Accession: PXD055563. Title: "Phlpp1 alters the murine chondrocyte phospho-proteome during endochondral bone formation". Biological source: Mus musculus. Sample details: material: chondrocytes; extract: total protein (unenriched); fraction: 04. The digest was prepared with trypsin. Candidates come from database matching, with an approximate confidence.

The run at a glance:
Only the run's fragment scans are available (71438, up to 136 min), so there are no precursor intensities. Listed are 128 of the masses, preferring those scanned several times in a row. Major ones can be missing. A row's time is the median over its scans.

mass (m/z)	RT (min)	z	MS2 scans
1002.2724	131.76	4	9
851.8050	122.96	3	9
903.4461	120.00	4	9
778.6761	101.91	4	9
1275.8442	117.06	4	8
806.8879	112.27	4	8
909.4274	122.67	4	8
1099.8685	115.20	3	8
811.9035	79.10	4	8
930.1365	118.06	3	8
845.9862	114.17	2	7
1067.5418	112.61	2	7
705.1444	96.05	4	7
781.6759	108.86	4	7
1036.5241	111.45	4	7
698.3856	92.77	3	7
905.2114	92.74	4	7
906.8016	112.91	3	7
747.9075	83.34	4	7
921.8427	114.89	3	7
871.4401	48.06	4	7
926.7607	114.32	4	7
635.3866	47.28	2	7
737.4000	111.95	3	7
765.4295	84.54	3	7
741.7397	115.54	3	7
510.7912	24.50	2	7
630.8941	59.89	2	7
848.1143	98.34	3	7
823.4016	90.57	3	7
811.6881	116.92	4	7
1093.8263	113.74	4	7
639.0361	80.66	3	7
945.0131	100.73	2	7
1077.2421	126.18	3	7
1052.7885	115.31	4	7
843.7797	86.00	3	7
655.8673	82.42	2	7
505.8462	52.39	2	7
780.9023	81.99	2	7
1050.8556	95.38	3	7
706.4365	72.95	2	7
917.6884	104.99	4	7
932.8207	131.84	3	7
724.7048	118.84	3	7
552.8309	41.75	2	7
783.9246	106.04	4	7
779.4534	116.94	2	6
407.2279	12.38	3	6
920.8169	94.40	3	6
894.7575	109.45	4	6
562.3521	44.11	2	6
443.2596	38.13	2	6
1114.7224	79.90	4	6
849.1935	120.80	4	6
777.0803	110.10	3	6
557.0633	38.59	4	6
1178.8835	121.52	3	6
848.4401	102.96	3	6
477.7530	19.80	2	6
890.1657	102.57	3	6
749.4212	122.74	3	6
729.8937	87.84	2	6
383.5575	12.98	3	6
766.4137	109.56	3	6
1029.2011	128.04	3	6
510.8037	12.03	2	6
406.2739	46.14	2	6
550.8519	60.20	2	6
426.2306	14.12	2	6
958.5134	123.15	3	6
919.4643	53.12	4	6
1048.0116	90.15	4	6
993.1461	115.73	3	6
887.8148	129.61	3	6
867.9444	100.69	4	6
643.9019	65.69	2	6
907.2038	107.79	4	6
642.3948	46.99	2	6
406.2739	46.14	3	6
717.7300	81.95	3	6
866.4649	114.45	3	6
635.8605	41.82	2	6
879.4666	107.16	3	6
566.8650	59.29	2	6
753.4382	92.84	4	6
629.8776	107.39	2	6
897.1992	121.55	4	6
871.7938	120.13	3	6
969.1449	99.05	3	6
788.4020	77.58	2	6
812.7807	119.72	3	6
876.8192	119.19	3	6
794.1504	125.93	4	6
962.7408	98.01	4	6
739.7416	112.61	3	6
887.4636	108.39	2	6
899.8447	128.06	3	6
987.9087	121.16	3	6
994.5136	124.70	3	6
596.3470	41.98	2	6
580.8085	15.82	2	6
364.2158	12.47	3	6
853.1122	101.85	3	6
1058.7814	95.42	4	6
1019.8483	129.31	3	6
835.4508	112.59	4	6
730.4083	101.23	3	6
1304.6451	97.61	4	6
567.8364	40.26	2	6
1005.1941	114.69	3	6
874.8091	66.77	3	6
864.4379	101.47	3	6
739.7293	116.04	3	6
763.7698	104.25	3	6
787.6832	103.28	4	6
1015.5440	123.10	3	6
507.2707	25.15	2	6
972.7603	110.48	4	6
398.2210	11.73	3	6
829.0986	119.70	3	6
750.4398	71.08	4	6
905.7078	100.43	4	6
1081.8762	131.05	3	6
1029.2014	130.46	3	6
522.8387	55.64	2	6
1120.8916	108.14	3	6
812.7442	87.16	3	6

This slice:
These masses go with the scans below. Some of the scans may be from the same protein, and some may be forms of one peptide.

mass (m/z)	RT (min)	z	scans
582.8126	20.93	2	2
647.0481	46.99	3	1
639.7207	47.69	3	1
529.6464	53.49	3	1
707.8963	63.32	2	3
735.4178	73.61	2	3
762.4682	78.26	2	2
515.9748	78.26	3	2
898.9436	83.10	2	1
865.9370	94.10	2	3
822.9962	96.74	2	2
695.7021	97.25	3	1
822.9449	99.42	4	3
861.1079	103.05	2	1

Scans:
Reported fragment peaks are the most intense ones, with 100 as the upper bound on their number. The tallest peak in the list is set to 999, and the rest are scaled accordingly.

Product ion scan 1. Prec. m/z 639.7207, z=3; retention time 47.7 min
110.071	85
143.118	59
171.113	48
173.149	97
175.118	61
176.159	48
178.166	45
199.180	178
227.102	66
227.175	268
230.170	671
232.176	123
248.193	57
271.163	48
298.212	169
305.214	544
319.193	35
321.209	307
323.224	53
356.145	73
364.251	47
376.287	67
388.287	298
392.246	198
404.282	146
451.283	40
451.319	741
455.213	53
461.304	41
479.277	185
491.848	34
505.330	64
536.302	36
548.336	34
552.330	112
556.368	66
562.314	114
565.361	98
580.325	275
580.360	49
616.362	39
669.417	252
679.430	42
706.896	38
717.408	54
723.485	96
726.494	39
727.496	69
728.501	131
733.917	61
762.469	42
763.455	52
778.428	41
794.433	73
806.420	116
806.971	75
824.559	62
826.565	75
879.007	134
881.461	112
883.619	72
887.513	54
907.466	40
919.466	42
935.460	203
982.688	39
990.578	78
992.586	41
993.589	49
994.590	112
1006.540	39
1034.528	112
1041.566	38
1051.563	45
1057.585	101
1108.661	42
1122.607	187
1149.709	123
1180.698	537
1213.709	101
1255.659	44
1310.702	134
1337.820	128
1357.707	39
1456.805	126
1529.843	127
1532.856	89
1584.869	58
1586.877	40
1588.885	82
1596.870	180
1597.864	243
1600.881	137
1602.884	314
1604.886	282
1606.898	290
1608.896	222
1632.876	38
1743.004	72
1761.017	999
Interpretation: (tmtpro)-SSTPEEVK(tmtpro)K(tmtpro)
Match confidence: 0.99
Competing matches: nothing close
Explained peaks: 451.319 = y1 | 883.619 = y2 | 982.688 = y3 | 491.848 = y3 2+ | 556.368 = y4 2+ | 1337.820 = y6 | 669.417 = y6 2+ | 763.455 = y8 2+ | 392.246 = b1 | 479.277 = b2 | 580.325 = b3 | 806.420 = b5 | 935.460 = b6 | 1034.528 = b7 | 733.917 = b8 2+ | 562.314 = b3-H2O | 364.251 = a1 | 451.283 = a2 | 552.330 = a3 | 778.428 = a5 | 907.466 = a6 | 1006.540 = a7 | 356.145 = PEE internal | 455.213 = PEEV internal | 887.513 = PEEVK(tmtpro) internal | 305.214 = cleaved tag

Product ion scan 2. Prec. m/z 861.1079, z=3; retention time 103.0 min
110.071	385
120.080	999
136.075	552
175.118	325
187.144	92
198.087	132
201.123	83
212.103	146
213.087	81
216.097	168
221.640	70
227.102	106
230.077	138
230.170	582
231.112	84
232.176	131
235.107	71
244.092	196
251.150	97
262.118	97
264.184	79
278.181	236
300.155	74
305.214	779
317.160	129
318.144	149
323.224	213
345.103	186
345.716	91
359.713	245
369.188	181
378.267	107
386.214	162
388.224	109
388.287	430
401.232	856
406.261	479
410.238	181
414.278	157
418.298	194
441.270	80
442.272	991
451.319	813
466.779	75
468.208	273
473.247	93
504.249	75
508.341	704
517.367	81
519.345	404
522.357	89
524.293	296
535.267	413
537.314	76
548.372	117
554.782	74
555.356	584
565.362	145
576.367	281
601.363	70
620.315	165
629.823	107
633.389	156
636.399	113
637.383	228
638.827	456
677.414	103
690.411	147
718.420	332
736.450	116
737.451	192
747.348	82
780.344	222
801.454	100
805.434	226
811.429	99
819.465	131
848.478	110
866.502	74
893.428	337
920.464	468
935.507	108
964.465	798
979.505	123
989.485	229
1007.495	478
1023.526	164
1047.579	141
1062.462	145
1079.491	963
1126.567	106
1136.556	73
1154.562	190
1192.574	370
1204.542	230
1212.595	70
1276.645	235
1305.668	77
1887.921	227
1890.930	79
Interpretation: (tmtpro)-HLYTLDGGDIIN(deam)ALC(cam)FSPNR
Match confidence: 0.99
Competing matches: nothing close
Explained peaks: 175.118 = y1 | 386.214 = y3 | 473.247 = y4 | 620.315 = y5 | 780.344 = y6 | 893.428 = y7 | 964.465 = y8 | 1079.491 = y9 | 1192.574 = y10 | 1305.668 = y11 | 442.272 = b1 | 221.640 = b1 2+ | 555.356 = b2 | 278.181 = b2 2+ | 718.420 = b3 | 359.713 = b3 2+ | 819.465 = b4 | 410.238 = b4 2+ | 466.779 = b5 2+ | 1047.579 = b6 | 524.293 = b6 2+ | 1276.645 = b9 | 638.827 = b9 2+ | 369.188 = y3-NH3 | 1062.462 = y9-NH3 | 801.454 = b4-H2O | 401.232 = b4-H2O 2+ | 629.823 = b9-H2O 2+ | 414.278 = a1 | 212.103 = PN internal | 230.077 = DGG internal | 235.107 = FS internal | 300.155 = IN(deam)A internal | 345.103 = DGGD internal | 110.071 = imm(H) | 120.080 = imm(F) | 136.075 = imm(Y) | 305.214 = cleaved tag

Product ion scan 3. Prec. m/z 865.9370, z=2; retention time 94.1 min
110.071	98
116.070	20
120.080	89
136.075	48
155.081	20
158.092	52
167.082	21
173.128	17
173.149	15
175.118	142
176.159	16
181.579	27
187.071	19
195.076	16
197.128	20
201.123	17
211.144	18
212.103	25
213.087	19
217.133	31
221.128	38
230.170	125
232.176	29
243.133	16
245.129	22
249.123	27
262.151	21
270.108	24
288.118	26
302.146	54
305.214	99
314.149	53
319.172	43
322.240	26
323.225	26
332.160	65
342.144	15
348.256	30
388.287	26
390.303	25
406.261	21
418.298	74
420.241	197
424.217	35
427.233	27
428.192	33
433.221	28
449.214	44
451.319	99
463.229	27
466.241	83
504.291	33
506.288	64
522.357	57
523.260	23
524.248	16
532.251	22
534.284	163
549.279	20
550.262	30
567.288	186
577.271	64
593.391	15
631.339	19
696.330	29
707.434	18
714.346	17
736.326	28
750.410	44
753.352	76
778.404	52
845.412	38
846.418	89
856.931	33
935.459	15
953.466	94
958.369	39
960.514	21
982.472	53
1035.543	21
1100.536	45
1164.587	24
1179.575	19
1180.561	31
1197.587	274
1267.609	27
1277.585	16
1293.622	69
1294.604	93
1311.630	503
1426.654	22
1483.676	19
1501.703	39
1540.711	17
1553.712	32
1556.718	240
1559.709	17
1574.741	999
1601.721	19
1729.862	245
Interpretation: (tmtpro)-DNPFSLGETFGSR
Match confidence: 0.99
Competing matches: nothing close
Explained peaks: 175.118 = y1 | 262.151 = y2 | 319.172 = y3 | 466.241 = y4 | 567.288 = y5 | 696.330 = y6 | 753.352 = y7 | 953.466 = y9 | 1100.536 = y10 | 1197.587 = y11 | 1311.630 = y12 | 420.241 = b1 | 534.284 = b2 | 631.339 = b3 | 778.404 = b4 | 1035.543 = b7 | 1164.587 = b8 | 158.092 = y1-NH3 | 302.146 = y3-NH3 | 449.214 = y4-NH3 | 549.279 = y5-H2O | 550.262 = y5-NH3 | 736.326 = y7-NH3 | 935.459 = y9-H2O | 1179.575 = y11-H2O | 1180.561 = y11-NH3 | 1293.622 = y12-H2O | 1294.604 = y12-NH3 | 960.514 = b6-H2O | 506.288 = a2 | 750.410 = a4 | 856.931 = parent-H2O 2+ | 173.128 = SL-CO internal | 187.071 = GE internal | 201.123 = SL internal | 212.103 = NP internal | 217.133 = PF-CO internal | 221.128 = TF-CO internal | 245.129 = PF internal | 249.123 = TF internal | 270.108 = GET-H2O internal | 288.118 = GET internal | 314.149 = PFS-H2O internal | 332.160 = PFS internal | 120.080 = imm(F) | 305.214 = cleaved tag

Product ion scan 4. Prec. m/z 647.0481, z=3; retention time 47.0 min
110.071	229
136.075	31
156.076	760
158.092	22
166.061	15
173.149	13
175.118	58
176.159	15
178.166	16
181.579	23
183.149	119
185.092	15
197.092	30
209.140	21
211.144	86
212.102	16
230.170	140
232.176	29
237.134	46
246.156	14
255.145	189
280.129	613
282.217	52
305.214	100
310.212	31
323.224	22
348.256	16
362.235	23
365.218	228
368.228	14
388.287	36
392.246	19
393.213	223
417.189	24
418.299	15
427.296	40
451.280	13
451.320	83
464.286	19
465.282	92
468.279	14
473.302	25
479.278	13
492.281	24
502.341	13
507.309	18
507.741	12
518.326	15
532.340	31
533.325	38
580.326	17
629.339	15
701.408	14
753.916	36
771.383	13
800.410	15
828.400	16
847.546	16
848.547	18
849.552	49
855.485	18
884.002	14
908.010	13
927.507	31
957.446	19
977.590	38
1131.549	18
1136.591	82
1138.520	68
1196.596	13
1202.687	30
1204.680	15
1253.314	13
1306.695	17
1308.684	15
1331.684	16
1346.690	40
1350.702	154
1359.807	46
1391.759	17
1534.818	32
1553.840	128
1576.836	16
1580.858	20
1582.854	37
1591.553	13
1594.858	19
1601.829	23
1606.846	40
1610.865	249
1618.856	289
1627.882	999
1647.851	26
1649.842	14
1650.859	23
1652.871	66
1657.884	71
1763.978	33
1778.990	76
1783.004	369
Interpretation: (tmtpro)-SSTPEEVK(tmtpro)K(tmtpro), carrying a sodium ion in place of a proton (+21.982 Da) at an undetermined site
Match confidence: 0.40
Competing matches: nothing close
Explained peaks: 451.320 = y1 | 1359.807 = y6 | 392.246 = b1 | 479.278 = b2 | 580.326 = b3 | 828.400 = b5 | 957.446 = b6 | 451.280 = a2 | 800.410 = a5 | 305.214 = cleaved tag

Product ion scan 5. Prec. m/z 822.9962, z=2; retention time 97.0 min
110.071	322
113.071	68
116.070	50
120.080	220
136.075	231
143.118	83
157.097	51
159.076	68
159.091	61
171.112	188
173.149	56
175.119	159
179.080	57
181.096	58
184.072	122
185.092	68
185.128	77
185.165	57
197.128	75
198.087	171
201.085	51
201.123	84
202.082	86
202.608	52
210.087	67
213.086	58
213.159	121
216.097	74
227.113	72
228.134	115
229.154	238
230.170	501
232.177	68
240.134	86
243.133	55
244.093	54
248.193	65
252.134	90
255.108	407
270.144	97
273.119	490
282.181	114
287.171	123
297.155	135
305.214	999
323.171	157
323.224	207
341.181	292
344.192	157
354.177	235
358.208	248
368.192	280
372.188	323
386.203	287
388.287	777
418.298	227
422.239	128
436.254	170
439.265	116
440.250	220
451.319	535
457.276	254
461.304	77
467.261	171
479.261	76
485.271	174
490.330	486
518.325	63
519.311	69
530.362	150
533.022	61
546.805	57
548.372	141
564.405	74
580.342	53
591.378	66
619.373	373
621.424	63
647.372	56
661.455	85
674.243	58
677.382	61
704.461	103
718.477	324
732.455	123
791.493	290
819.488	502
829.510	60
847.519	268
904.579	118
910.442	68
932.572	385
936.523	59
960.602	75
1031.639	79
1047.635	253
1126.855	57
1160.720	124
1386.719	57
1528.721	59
Interpretation: LGGSAVISLEGK(tmtpro)PL
Match confidence: 0.99
Competing matches: nothing close
Explained peaks: 229.154 = y2 | 661.455 = y3 | 718.477 = y4 | 847.519 = y5 | 960.602 = y6 | 1047.635 = y7 | 1160.720 = y8 | 171.112 = b2 | 228.134 = b3 | 386.203 = b5 | 485.271 = b6 | 829.510 = y5-H2O | 297.155 = b4-H2O | 368.192 = b5-H2O | 467.261 = b6-H2O | 580.342 = b7-H2O | 143.118 = a2 | 358.208 = a5 | 457.276 = a6 | 305.214 = cleaved tag

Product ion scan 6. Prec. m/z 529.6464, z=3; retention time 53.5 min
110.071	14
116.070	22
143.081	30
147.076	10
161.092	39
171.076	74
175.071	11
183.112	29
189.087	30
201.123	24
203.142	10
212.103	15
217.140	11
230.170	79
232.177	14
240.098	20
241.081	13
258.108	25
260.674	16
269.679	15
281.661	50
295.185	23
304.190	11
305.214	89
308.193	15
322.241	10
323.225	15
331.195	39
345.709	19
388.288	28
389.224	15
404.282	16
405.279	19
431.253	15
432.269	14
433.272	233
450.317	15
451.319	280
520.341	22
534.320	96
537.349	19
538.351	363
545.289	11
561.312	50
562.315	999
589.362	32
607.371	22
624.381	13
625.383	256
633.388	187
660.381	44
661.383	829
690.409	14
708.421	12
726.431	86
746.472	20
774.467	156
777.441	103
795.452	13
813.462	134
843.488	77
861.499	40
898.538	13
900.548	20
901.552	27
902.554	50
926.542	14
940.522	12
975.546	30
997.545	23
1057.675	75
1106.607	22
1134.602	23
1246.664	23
Interpretation: (tmtpro)-QEVISTSSK(tmtpro)
Match confidence: 0.99
Competing matches: nothing close
Explained peaks: 451.319 = y1 | 538.351 = y2 | 269.679 = y2 2+ | 625.383 = y3 | 726.431 = y4 | 813.462 = y5 | 926.542 = y6 | 433.272 = b1 | 562.315 = b2 | 661.383 = b3 | 774.467 = b4 | 861.499 = b5 | 520.341 = y2-H2O | 260.674 = y2-H2O 2+ | 607.371 = y3-H2O | 304.190 = y3-H2O 2+ | 708.421 = y4-H2O | 795.452 = y5-H2O | 545.289 = b2-NH3 | 843.488 = b5-H2O | 405.279 = a1 | 534.320 = a2 | 633.388 = a3 | 746.472 = a4 | 147.076 = SS-CO internal | 161.092 = ST-CO internal | 171.076 = ST-H2O internal | 175.071 = SS internal | 183.112 = IS-H2O internal | 189.087 = ST internal | 201.123 = IS internal | 305.214 = cleaved tag

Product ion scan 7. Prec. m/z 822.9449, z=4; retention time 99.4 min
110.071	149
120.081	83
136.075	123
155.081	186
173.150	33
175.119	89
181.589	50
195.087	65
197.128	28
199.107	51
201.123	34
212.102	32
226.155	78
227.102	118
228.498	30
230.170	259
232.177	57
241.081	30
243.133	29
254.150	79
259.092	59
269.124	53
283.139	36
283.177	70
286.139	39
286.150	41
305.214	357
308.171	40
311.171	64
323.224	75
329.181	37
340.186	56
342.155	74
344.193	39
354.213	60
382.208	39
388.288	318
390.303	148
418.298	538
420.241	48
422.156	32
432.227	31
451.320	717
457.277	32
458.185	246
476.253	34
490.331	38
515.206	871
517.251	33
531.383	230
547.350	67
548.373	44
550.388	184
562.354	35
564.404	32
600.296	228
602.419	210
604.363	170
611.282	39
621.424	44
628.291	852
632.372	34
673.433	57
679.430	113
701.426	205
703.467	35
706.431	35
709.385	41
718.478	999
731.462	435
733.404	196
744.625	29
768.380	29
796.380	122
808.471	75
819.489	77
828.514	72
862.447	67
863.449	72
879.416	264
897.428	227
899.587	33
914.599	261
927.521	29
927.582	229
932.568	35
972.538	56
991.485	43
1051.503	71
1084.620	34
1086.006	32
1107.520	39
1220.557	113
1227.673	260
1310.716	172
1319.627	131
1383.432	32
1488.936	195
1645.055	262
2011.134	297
Interpretation: (ac)-MFHGIPATPGVGAPGNK(tmtpro)PELYEEVK(tmtpro)
Match confidence: 0.99
Competing matches: nothing close
Explained peaks: 451.320 = y1 | 550.388 = y2 | 679.430 = y3 | 808.471 = y4 | 1084.620 = y6 | 1310.716 = y8 | 2011.134 = y12 | 458.185 = b3 | 515.206 = b4 | 628.291 = b5 | 796.380 = b7 | 897.428 = b8 | 1051.503 = b10 | 879.416 = b8-H2O | 517.251 = b10-H2O 2+ | 600.296 = a5 | 768.380 = a7 | 254.150 = PGV internal | 269.124 = PGN internal | 283.139 = GAPG internal | 308.171 = HGI internal | 311.171 = PGVG internal | 340.186 = PEL internal | 342.155 = FHG internal | 382.208 = PGVGA internal | 422.156 = YEE internal | 701.426 = PGNK(tmtpro) internal | 927.521 = PGNK(tmtpro)PE internal | 110.071 = imm(H) | 120.081 = imm(F) | 136.075 = imm(Y) | 305.214 = cleaved tag

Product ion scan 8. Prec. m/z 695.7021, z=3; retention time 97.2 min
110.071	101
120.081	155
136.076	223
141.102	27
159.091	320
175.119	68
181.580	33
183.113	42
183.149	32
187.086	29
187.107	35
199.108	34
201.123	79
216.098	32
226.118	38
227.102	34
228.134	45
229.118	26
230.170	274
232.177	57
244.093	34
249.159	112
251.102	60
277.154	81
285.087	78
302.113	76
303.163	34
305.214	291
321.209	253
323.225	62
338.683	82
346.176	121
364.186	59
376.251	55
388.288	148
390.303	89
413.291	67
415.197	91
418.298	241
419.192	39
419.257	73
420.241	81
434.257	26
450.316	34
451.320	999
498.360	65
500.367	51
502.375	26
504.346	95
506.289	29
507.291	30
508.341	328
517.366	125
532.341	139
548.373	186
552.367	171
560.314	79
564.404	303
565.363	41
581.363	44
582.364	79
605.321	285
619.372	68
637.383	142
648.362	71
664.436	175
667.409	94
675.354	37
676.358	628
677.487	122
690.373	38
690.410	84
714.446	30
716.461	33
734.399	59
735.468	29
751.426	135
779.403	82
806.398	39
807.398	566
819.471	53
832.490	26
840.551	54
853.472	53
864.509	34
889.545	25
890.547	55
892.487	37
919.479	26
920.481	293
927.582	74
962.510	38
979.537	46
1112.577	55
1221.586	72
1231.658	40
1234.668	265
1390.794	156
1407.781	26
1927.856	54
Interpretation: (tmtpro)-DGQAMLWDLNEGK(tmtpro)
Match confidence: 0.99
Competing matches: nothing close
Explained peaks: 451.320 = y1 | 508.341 = y2 | 637.383 = y3 | 751.426 = y4 | 864.509 = y5 | 979.537 = y6 | 420.241 = b1 | 605.321 = b3 | 676.358 = b4 | 807.398 = b5 | 920.481 = b6 | 1221.586 = b8 | 619.372 = y3-H2O | 734.399 = y4-NH3 | 962.510 = y6-NH3 | 648.362 = a4 | 779.403 = a5 | 892.487 = a6 | 415.197 = LWD internal | 159.091 = imm(W) | 305.214 = cleaved tag

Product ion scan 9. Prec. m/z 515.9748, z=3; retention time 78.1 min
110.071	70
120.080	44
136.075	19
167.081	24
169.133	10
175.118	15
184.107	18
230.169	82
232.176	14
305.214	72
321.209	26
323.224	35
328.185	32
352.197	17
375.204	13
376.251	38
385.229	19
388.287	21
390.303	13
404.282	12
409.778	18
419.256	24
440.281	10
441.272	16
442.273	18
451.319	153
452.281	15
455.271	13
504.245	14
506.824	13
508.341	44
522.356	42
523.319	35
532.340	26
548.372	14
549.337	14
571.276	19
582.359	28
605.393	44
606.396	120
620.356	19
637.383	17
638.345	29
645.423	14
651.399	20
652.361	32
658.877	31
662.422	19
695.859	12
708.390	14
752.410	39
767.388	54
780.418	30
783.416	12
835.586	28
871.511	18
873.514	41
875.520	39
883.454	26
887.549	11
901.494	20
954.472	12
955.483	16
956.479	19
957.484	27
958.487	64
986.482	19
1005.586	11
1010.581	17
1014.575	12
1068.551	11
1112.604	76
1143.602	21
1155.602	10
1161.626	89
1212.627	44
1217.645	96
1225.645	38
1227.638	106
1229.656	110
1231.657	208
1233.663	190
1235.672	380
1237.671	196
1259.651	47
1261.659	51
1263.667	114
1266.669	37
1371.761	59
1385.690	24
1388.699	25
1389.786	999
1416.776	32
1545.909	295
Interpretation: (tmtpro)-NIILEEGK(tmtpro) and a sodium ion in place of a proton (+21.982 Da), position not fixed by the fragments
Match confidence: 0.40
Competing matches: nothing close
Explained peaks: 451.319 = y1 | 508.341 = y2 | 637.383 = y3 | 901.494 = y5 | 1014.575 = y6 | 419.256 = b1 | 532.340 = b2 | 645.423 = b3 | 620.356 = y3-NH3 | 1545.909 = parent | 305.214 = cleaved tag

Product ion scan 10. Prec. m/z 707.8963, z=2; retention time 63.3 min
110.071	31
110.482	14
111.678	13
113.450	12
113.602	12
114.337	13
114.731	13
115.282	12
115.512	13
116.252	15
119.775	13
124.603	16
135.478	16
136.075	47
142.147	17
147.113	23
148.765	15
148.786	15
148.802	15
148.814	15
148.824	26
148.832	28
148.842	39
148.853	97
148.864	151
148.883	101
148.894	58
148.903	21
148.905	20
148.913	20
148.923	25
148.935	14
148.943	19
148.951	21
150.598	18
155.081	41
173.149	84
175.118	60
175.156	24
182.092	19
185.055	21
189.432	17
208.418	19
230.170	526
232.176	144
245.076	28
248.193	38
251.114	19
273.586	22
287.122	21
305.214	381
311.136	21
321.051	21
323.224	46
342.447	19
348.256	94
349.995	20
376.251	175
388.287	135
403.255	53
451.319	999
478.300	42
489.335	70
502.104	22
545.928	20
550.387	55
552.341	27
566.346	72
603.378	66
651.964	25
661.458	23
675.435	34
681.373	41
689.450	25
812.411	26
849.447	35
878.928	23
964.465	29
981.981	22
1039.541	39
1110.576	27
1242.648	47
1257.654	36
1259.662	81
Interpretation: (tmtpro)-ALNMDDK(tmtpro)
Match confidence: 0.99
Competing matches: nothing close
Explained peaks: 451.319 = y1 | 566.346 = y2 | 681.373 = y3 | 812.411 = y4 | 1039.541 = y6 | 376.251 = b1 | 489.335 = b2 | 603.378 = b3 | 849.447 = b5 | 964.465 = b6 | 348.256 = a1 | 305.214 = cleaved tag

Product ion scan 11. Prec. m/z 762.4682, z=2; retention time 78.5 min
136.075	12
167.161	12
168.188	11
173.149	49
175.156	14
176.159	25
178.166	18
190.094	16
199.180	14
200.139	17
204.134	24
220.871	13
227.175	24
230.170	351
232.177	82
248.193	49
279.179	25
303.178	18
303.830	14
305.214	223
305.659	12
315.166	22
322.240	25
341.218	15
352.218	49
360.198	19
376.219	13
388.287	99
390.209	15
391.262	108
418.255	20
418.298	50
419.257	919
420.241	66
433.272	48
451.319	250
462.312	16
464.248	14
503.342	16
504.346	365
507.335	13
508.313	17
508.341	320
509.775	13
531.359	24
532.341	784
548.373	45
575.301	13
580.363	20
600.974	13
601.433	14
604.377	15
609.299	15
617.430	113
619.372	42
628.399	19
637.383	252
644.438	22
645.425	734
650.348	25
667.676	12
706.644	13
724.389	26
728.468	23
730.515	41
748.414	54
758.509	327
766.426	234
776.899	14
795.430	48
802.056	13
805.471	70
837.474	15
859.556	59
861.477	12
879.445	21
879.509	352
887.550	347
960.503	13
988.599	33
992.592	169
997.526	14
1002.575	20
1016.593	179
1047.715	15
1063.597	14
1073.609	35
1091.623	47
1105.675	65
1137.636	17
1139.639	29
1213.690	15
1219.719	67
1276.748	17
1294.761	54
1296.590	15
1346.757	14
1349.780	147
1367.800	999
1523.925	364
Interpretation: (tmtpro)-NIILEEGK(tmtpro)
Match confidence: 0.99
Competing matches: nothing close
Explained peaks: 451.319 = y1 | 508.341 = y2 | 637.383 = y3 | 766.426 = y4 | 879.509 = y5 | 992.592 = y6 | 1105.675 = y7 | 419.257 = b1 | 532.341 = b2 | 645.425 = b3 | 758.509 = b4 | 887.550 = b5 | 1016.593 = b6 | 1073.609 = b7 | 619.372 = y3-H2O | 748.414 = y4-H2O | 628.399 = b3-NH3 | 391.262 = a1 | 504.346 = a2 | 617.430 = a3 | 730.515 = a4 | 859.556 = a5 | 988.599 = a6 | 1523.925 = parent | 199.180 = II-CO internal | 227.175 = II internal | 305.214 = cleaved tag

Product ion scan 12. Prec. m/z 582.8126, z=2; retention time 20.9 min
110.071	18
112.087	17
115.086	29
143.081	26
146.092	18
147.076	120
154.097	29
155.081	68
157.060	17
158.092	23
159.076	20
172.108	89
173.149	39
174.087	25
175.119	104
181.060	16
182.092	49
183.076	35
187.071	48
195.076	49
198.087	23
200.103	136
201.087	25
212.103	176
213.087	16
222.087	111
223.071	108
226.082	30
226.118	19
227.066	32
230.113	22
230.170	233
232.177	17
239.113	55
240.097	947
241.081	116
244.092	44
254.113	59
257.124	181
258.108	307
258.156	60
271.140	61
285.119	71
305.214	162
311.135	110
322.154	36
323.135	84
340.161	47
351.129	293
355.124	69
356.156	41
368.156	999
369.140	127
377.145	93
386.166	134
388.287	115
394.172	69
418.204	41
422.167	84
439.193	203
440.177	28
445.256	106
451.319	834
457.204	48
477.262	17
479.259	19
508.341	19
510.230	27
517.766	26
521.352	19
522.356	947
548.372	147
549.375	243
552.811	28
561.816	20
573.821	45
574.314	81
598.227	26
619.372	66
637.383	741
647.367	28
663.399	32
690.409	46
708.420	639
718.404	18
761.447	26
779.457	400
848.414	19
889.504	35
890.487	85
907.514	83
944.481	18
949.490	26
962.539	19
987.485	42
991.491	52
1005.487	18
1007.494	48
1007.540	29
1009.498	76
Interpretation: EQQAADAK(tmtpro)
Match confidence: 0.99
Competing matches: nothing close
Explained peaks: 451.319 = y1 | 522.356 = y2 | 637.383 = y3 | 708.420 = y4 | 779.457 = y5 | 907.514 = y6 | 258.108 = b2 | 386.166 = b3 | 457.204 = b4 | 619.372 = y3-H2O | 690.409 = y4-H2O | 761.447 = y5-H2O | 889.504 = y6-H2O | 890.487 = y6-NH3 | 445.256 = y6-H2O 2+ | 240.097 = b2-H2O | 241.081 = b2-NH3 | 368.156 = b3-H2O | 369.140 = b3-NH3 | 439.193 = b4-H2O | 440.177 = b4-NH3 | 510.230 = b5-H2O | 230.113 = a2 | 115.086 = AA-CO internal | 143.081 = AA internal | 159.076 = AD-CO internal | 172.108 = QA-CO internal | 187.071 = AD internal | 200.103 = QA internal | 257.124 = QQ internal | 271.140 = QAA internal | 305.214 = cleaved tag

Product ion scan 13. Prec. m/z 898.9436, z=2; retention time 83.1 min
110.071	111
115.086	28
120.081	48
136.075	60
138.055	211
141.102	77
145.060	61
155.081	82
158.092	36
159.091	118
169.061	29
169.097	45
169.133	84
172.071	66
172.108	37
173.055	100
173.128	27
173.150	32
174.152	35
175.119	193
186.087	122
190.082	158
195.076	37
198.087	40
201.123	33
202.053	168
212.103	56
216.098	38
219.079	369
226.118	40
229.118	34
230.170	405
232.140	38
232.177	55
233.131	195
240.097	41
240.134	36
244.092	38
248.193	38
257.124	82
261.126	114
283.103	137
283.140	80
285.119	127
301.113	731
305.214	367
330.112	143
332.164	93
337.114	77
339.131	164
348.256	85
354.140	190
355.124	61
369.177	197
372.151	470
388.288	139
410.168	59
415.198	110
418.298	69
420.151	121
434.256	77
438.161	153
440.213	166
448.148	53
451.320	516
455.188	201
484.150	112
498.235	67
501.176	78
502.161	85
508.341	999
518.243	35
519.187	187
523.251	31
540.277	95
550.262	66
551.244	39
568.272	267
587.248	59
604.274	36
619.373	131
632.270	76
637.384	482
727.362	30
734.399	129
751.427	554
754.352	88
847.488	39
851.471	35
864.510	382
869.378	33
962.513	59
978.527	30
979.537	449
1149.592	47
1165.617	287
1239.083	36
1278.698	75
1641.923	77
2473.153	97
Compared with scan 8, this peptide measures about 288.21 Da lighter. The peaks in common include scan 8's y1, y2, y3, y4, y5 and y6. Moved by the same mass: that scan's b5 to 519.187, b6 to 632.270.
Interpretation: DGQAM(ox)LWDLNEGK(tmtpro)
Match confidence: 0.99
Competing matches: nothing close
Explained peaks: 451.320 = y1 | 508.341 = y2 | 637.384 = y3 | 751.427 = y4 | 864.510 = y5 | 979.537 = y6 | 1165.617 = y7 | 1278.698 = y8 | 173.055 = b2 | 301.113 = b3 | 372.151 = b4 | 519.187 = b5 | 632.270 = b6 | 619.373 = y3-H2O | 734.399 = y4-NH3 | 847.488 = y5-NH3 | 962.513 = y6-NH3 | 283.103 = b3-H2O | 354.140 = b4-H2O | 355.124 = b4-NH3 | 455.188 = b5-CH4SO | 501.176 = b5-H2O | 502.161 = b5-NH3 | 568.272 = b6-CH4SO | 754.352 = b7-CH4SO | 869.378 = b8-CH4SO | 145.060 = a2 | 604.274 = a6 | 158.092 = GQ-CO internal | 186.087 = GQ internal | 201.123 = DL-CO internal | 216.098 = NE-CO internal | 219.079 = AM(ox) internal | 229.118 = DL internal | 233.131 = M(ox)L-CO internal | 244.092 = NE internal | 257.124 = GQA internal | 261.126 = M(ox)L internal | 332.164 = AM(ox)L internal | 415.198 = LWD internal | 518.243 = AM(ox)LW internal | 159.091 = imm(W) | 305.214 = cleaved tag

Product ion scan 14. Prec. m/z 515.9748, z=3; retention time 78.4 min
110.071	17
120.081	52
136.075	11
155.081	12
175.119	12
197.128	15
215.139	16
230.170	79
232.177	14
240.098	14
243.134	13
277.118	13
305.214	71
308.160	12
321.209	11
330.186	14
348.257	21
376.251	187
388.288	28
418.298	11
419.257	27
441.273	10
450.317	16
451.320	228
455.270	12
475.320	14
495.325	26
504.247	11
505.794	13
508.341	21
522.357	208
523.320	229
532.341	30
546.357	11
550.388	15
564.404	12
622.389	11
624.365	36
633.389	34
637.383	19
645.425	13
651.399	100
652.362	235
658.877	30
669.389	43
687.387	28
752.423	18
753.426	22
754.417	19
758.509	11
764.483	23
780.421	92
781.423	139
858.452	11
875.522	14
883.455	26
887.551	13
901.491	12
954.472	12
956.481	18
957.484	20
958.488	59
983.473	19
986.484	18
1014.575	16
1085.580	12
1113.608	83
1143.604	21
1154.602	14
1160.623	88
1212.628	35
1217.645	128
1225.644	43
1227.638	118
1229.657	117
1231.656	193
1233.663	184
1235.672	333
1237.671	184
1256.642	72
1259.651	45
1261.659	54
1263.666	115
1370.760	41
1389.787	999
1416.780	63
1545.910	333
Interpretation: (tmtpro)-NIILEEGK(tmtpro) with a sodium ion in place of a proton (+21.982 Da); the site is not settled
Match confidence: 0.40
Competing matches: nothing close
Explained peaks: 451.320 = y1 | 508.341 = y2 | 330.186 = y3 2+ | 901.491 = y5 | 1014.575 = y6 | 419.257 = b1 | 532.341 = b2 | 645.425 = b3 | 758.509 = b4 | 887.551 = b5 | 1545.910 = parent | 305.214 = cleaved tag

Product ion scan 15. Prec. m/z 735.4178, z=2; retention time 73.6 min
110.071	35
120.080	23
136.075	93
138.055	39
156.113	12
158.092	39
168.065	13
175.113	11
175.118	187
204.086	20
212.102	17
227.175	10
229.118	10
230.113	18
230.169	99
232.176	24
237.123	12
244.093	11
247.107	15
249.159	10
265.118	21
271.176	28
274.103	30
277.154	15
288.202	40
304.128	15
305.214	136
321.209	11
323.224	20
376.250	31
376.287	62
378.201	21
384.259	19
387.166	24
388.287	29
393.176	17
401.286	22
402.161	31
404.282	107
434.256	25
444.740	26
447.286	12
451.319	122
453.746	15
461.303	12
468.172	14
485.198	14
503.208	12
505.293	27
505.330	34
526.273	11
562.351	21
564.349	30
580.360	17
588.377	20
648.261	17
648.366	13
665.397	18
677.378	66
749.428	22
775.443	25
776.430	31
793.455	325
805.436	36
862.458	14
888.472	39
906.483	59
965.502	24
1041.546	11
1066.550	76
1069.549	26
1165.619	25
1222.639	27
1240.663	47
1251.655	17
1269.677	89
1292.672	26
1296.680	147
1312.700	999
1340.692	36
Interpretation: (tmtpro)-VTGDQTYLLR
Match confidence: 0.99
Competing matches: nothing close
Explained peaks: 175.118 = y1 | 288.202 = y2 | 401.286 = y3 | 564.349 = y4 | 665.397 = y5 | 793.455 = y6 | 965.502 = y8 | 1066.550 = y9 | 404.282 = b1 | 505.330 = b2 | 562.351 = b3 | 677.378 = b4 | 805.436 = b5 | 906.483 = b6 | 1069.549 = b7 | 158.092 = y1-NH3 | 271.176 = y2-NH3 | 384.259 = y3-NH3 | 648.366 = y5-NH3 | 775.443 = y6-H2O | 776.430 = y6-NH3 | 888.472 = b6-H2O | 376.287 = a1 | 1041.546 = a7 | 274.103 = TGD internal | 378.201 = TYL internal | 393.176 = QTY internal | 402.161 = TGDQ internal | 136.075 = imm(Y) | 305.214 = cleaved tag

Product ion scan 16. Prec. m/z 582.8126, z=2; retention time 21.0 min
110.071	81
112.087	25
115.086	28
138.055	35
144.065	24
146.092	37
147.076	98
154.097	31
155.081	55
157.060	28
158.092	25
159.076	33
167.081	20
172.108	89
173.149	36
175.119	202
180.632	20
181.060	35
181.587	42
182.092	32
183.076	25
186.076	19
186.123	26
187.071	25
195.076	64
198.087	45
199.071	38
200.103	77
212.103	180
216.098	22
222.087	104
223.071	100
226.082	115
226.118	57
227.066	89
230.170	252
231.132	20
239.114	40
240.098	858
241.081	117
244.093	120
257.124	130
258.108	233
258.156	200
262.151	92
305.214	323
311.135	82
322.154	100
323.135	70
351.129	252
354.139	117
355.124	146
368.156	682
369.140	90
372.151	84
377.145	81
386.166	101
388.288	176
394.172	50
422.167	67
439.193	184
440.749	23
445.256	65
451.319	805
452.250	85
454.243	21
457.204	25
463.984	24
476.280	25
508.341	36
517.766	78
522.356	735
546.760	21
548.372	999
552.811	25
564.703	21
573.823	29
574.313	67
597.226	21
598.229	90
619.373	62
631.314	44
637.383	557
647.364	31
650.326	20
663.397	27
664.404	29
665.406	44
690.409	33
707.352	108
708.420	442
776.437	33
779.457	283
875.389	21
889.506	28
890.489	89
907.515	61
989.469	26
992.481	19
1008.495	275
The same precursor as scan 12 and at about the same time. Recurring here: that scan's b3, b4, y1, y2, y3, y4, y5 and y6.
Interpretation: EQQAADAK(tmtpro)
Match confidence: 0.99
Competing matches: nothing close
Explained peaks: 451.319 = y1 | 522.356 = y2 | 637.383 = y3 | 708.420 = y4 | 779.457 = y5 | 907.515 = y6 | 258.108 = b2 | 386.166 = b3 | 457.204 = b4 | 619.373 = y3-H2O | 690.409 = y4-H2O | 889.506 = y6-H2O | 890.489 = y6-NH3 | 445.256 = y6-H2O 2+ | 240.098 = b2-H2O | 241.081 = b2-NH3 | 368.156 = b3-H2O | 369.140 = b3-NH3 | 439.193 = b4-H2O | 159.076 = AD-CO internal | 172.108 = QA-CO internal | 187.071 = AD internal | 200.103 = QA internal | 257.124 = QQ internal | 305.214 = cleaved tag

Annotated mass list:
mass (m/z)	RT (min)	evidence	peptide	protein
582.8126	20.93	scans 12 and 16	EQQAADAK(tmtpro)	Arfgap2
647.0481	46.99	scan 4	(tmtpro)-SSTPEEVK(tmtpro)K(tmtpro) + a sodium ion in place of a proton (+21.982 Da) (site open) (only a guess)	Cfl1, if the peptide is right
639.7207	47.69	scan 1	(tmtpro)-SSTPEEVK(tmtpro)K(tmtpro)	Cfl1
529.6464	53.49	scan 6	(tmtpro)-QEVISTSSK(tmtpro)	Rack1
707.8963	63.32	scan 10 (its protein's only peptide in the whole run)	(tmtpro)-ALNMDDK(tmtpro)	Dera (rests on one peptide)
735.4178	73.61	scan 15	(tmtpro)-VTGDQTYLLR	Lancl2
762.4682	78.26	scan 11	(tmtpro)-NIILEEGK(tmtpro)	Cfl1
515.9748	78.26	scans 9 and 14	(tmtpro)-NIILEEGK(tmtpro) + a sodium ion in place of a proton (+21.982 Da) (site open) (only a guess)	Cfl1, if the peptide is right
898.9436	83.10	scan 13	DGQAM(ox)LWDLNEGK(tmtpro)	Rack1
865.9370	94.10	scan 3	(tmtpro)-DNPFSLGETFGSR	Arfgap2
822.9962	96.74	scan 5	LGGSAVISLEGK(tmtpro)PL	Cfl1
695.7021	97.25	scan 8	(tmtpro)-DGQAMLWDLNEGK(tmtpro)	Rack1
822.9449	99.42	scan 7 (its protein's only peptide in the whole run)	(ac)-MFHGIPATPGVGAPGNK(tmtpro)PELYEEVK(tmtpro)	Vps28 (rests on one peptide)
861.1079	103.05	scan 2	(tmtpro)-HLYTLDGGDIIN(deam)ALC(cam)FSPNR	Rack1

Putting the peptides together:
- Scans 1, 5 and 11: 3 peptides of Cofilin-1 (Cfl1, P18760). These scans cover residues 23-31, 46-53 and 153-166 of its 166 residues. Scans 4, 9 and 14 may belong here too.
- Scans 2, 6, 8 and 13: 3 peptides of Small ribosomal subunit protein RACK1 (Rack1, P68040). These scans cover residues 213-245 and 272-280 of its 317 residues.
- Scans 3, 12 and 16: 2 peptides of ADP-ribosylation factor GTPase-activating protein 2 (Arfgap2, Q99K28). These scans cover residues 255-262 and 359-371 of its 520 residues.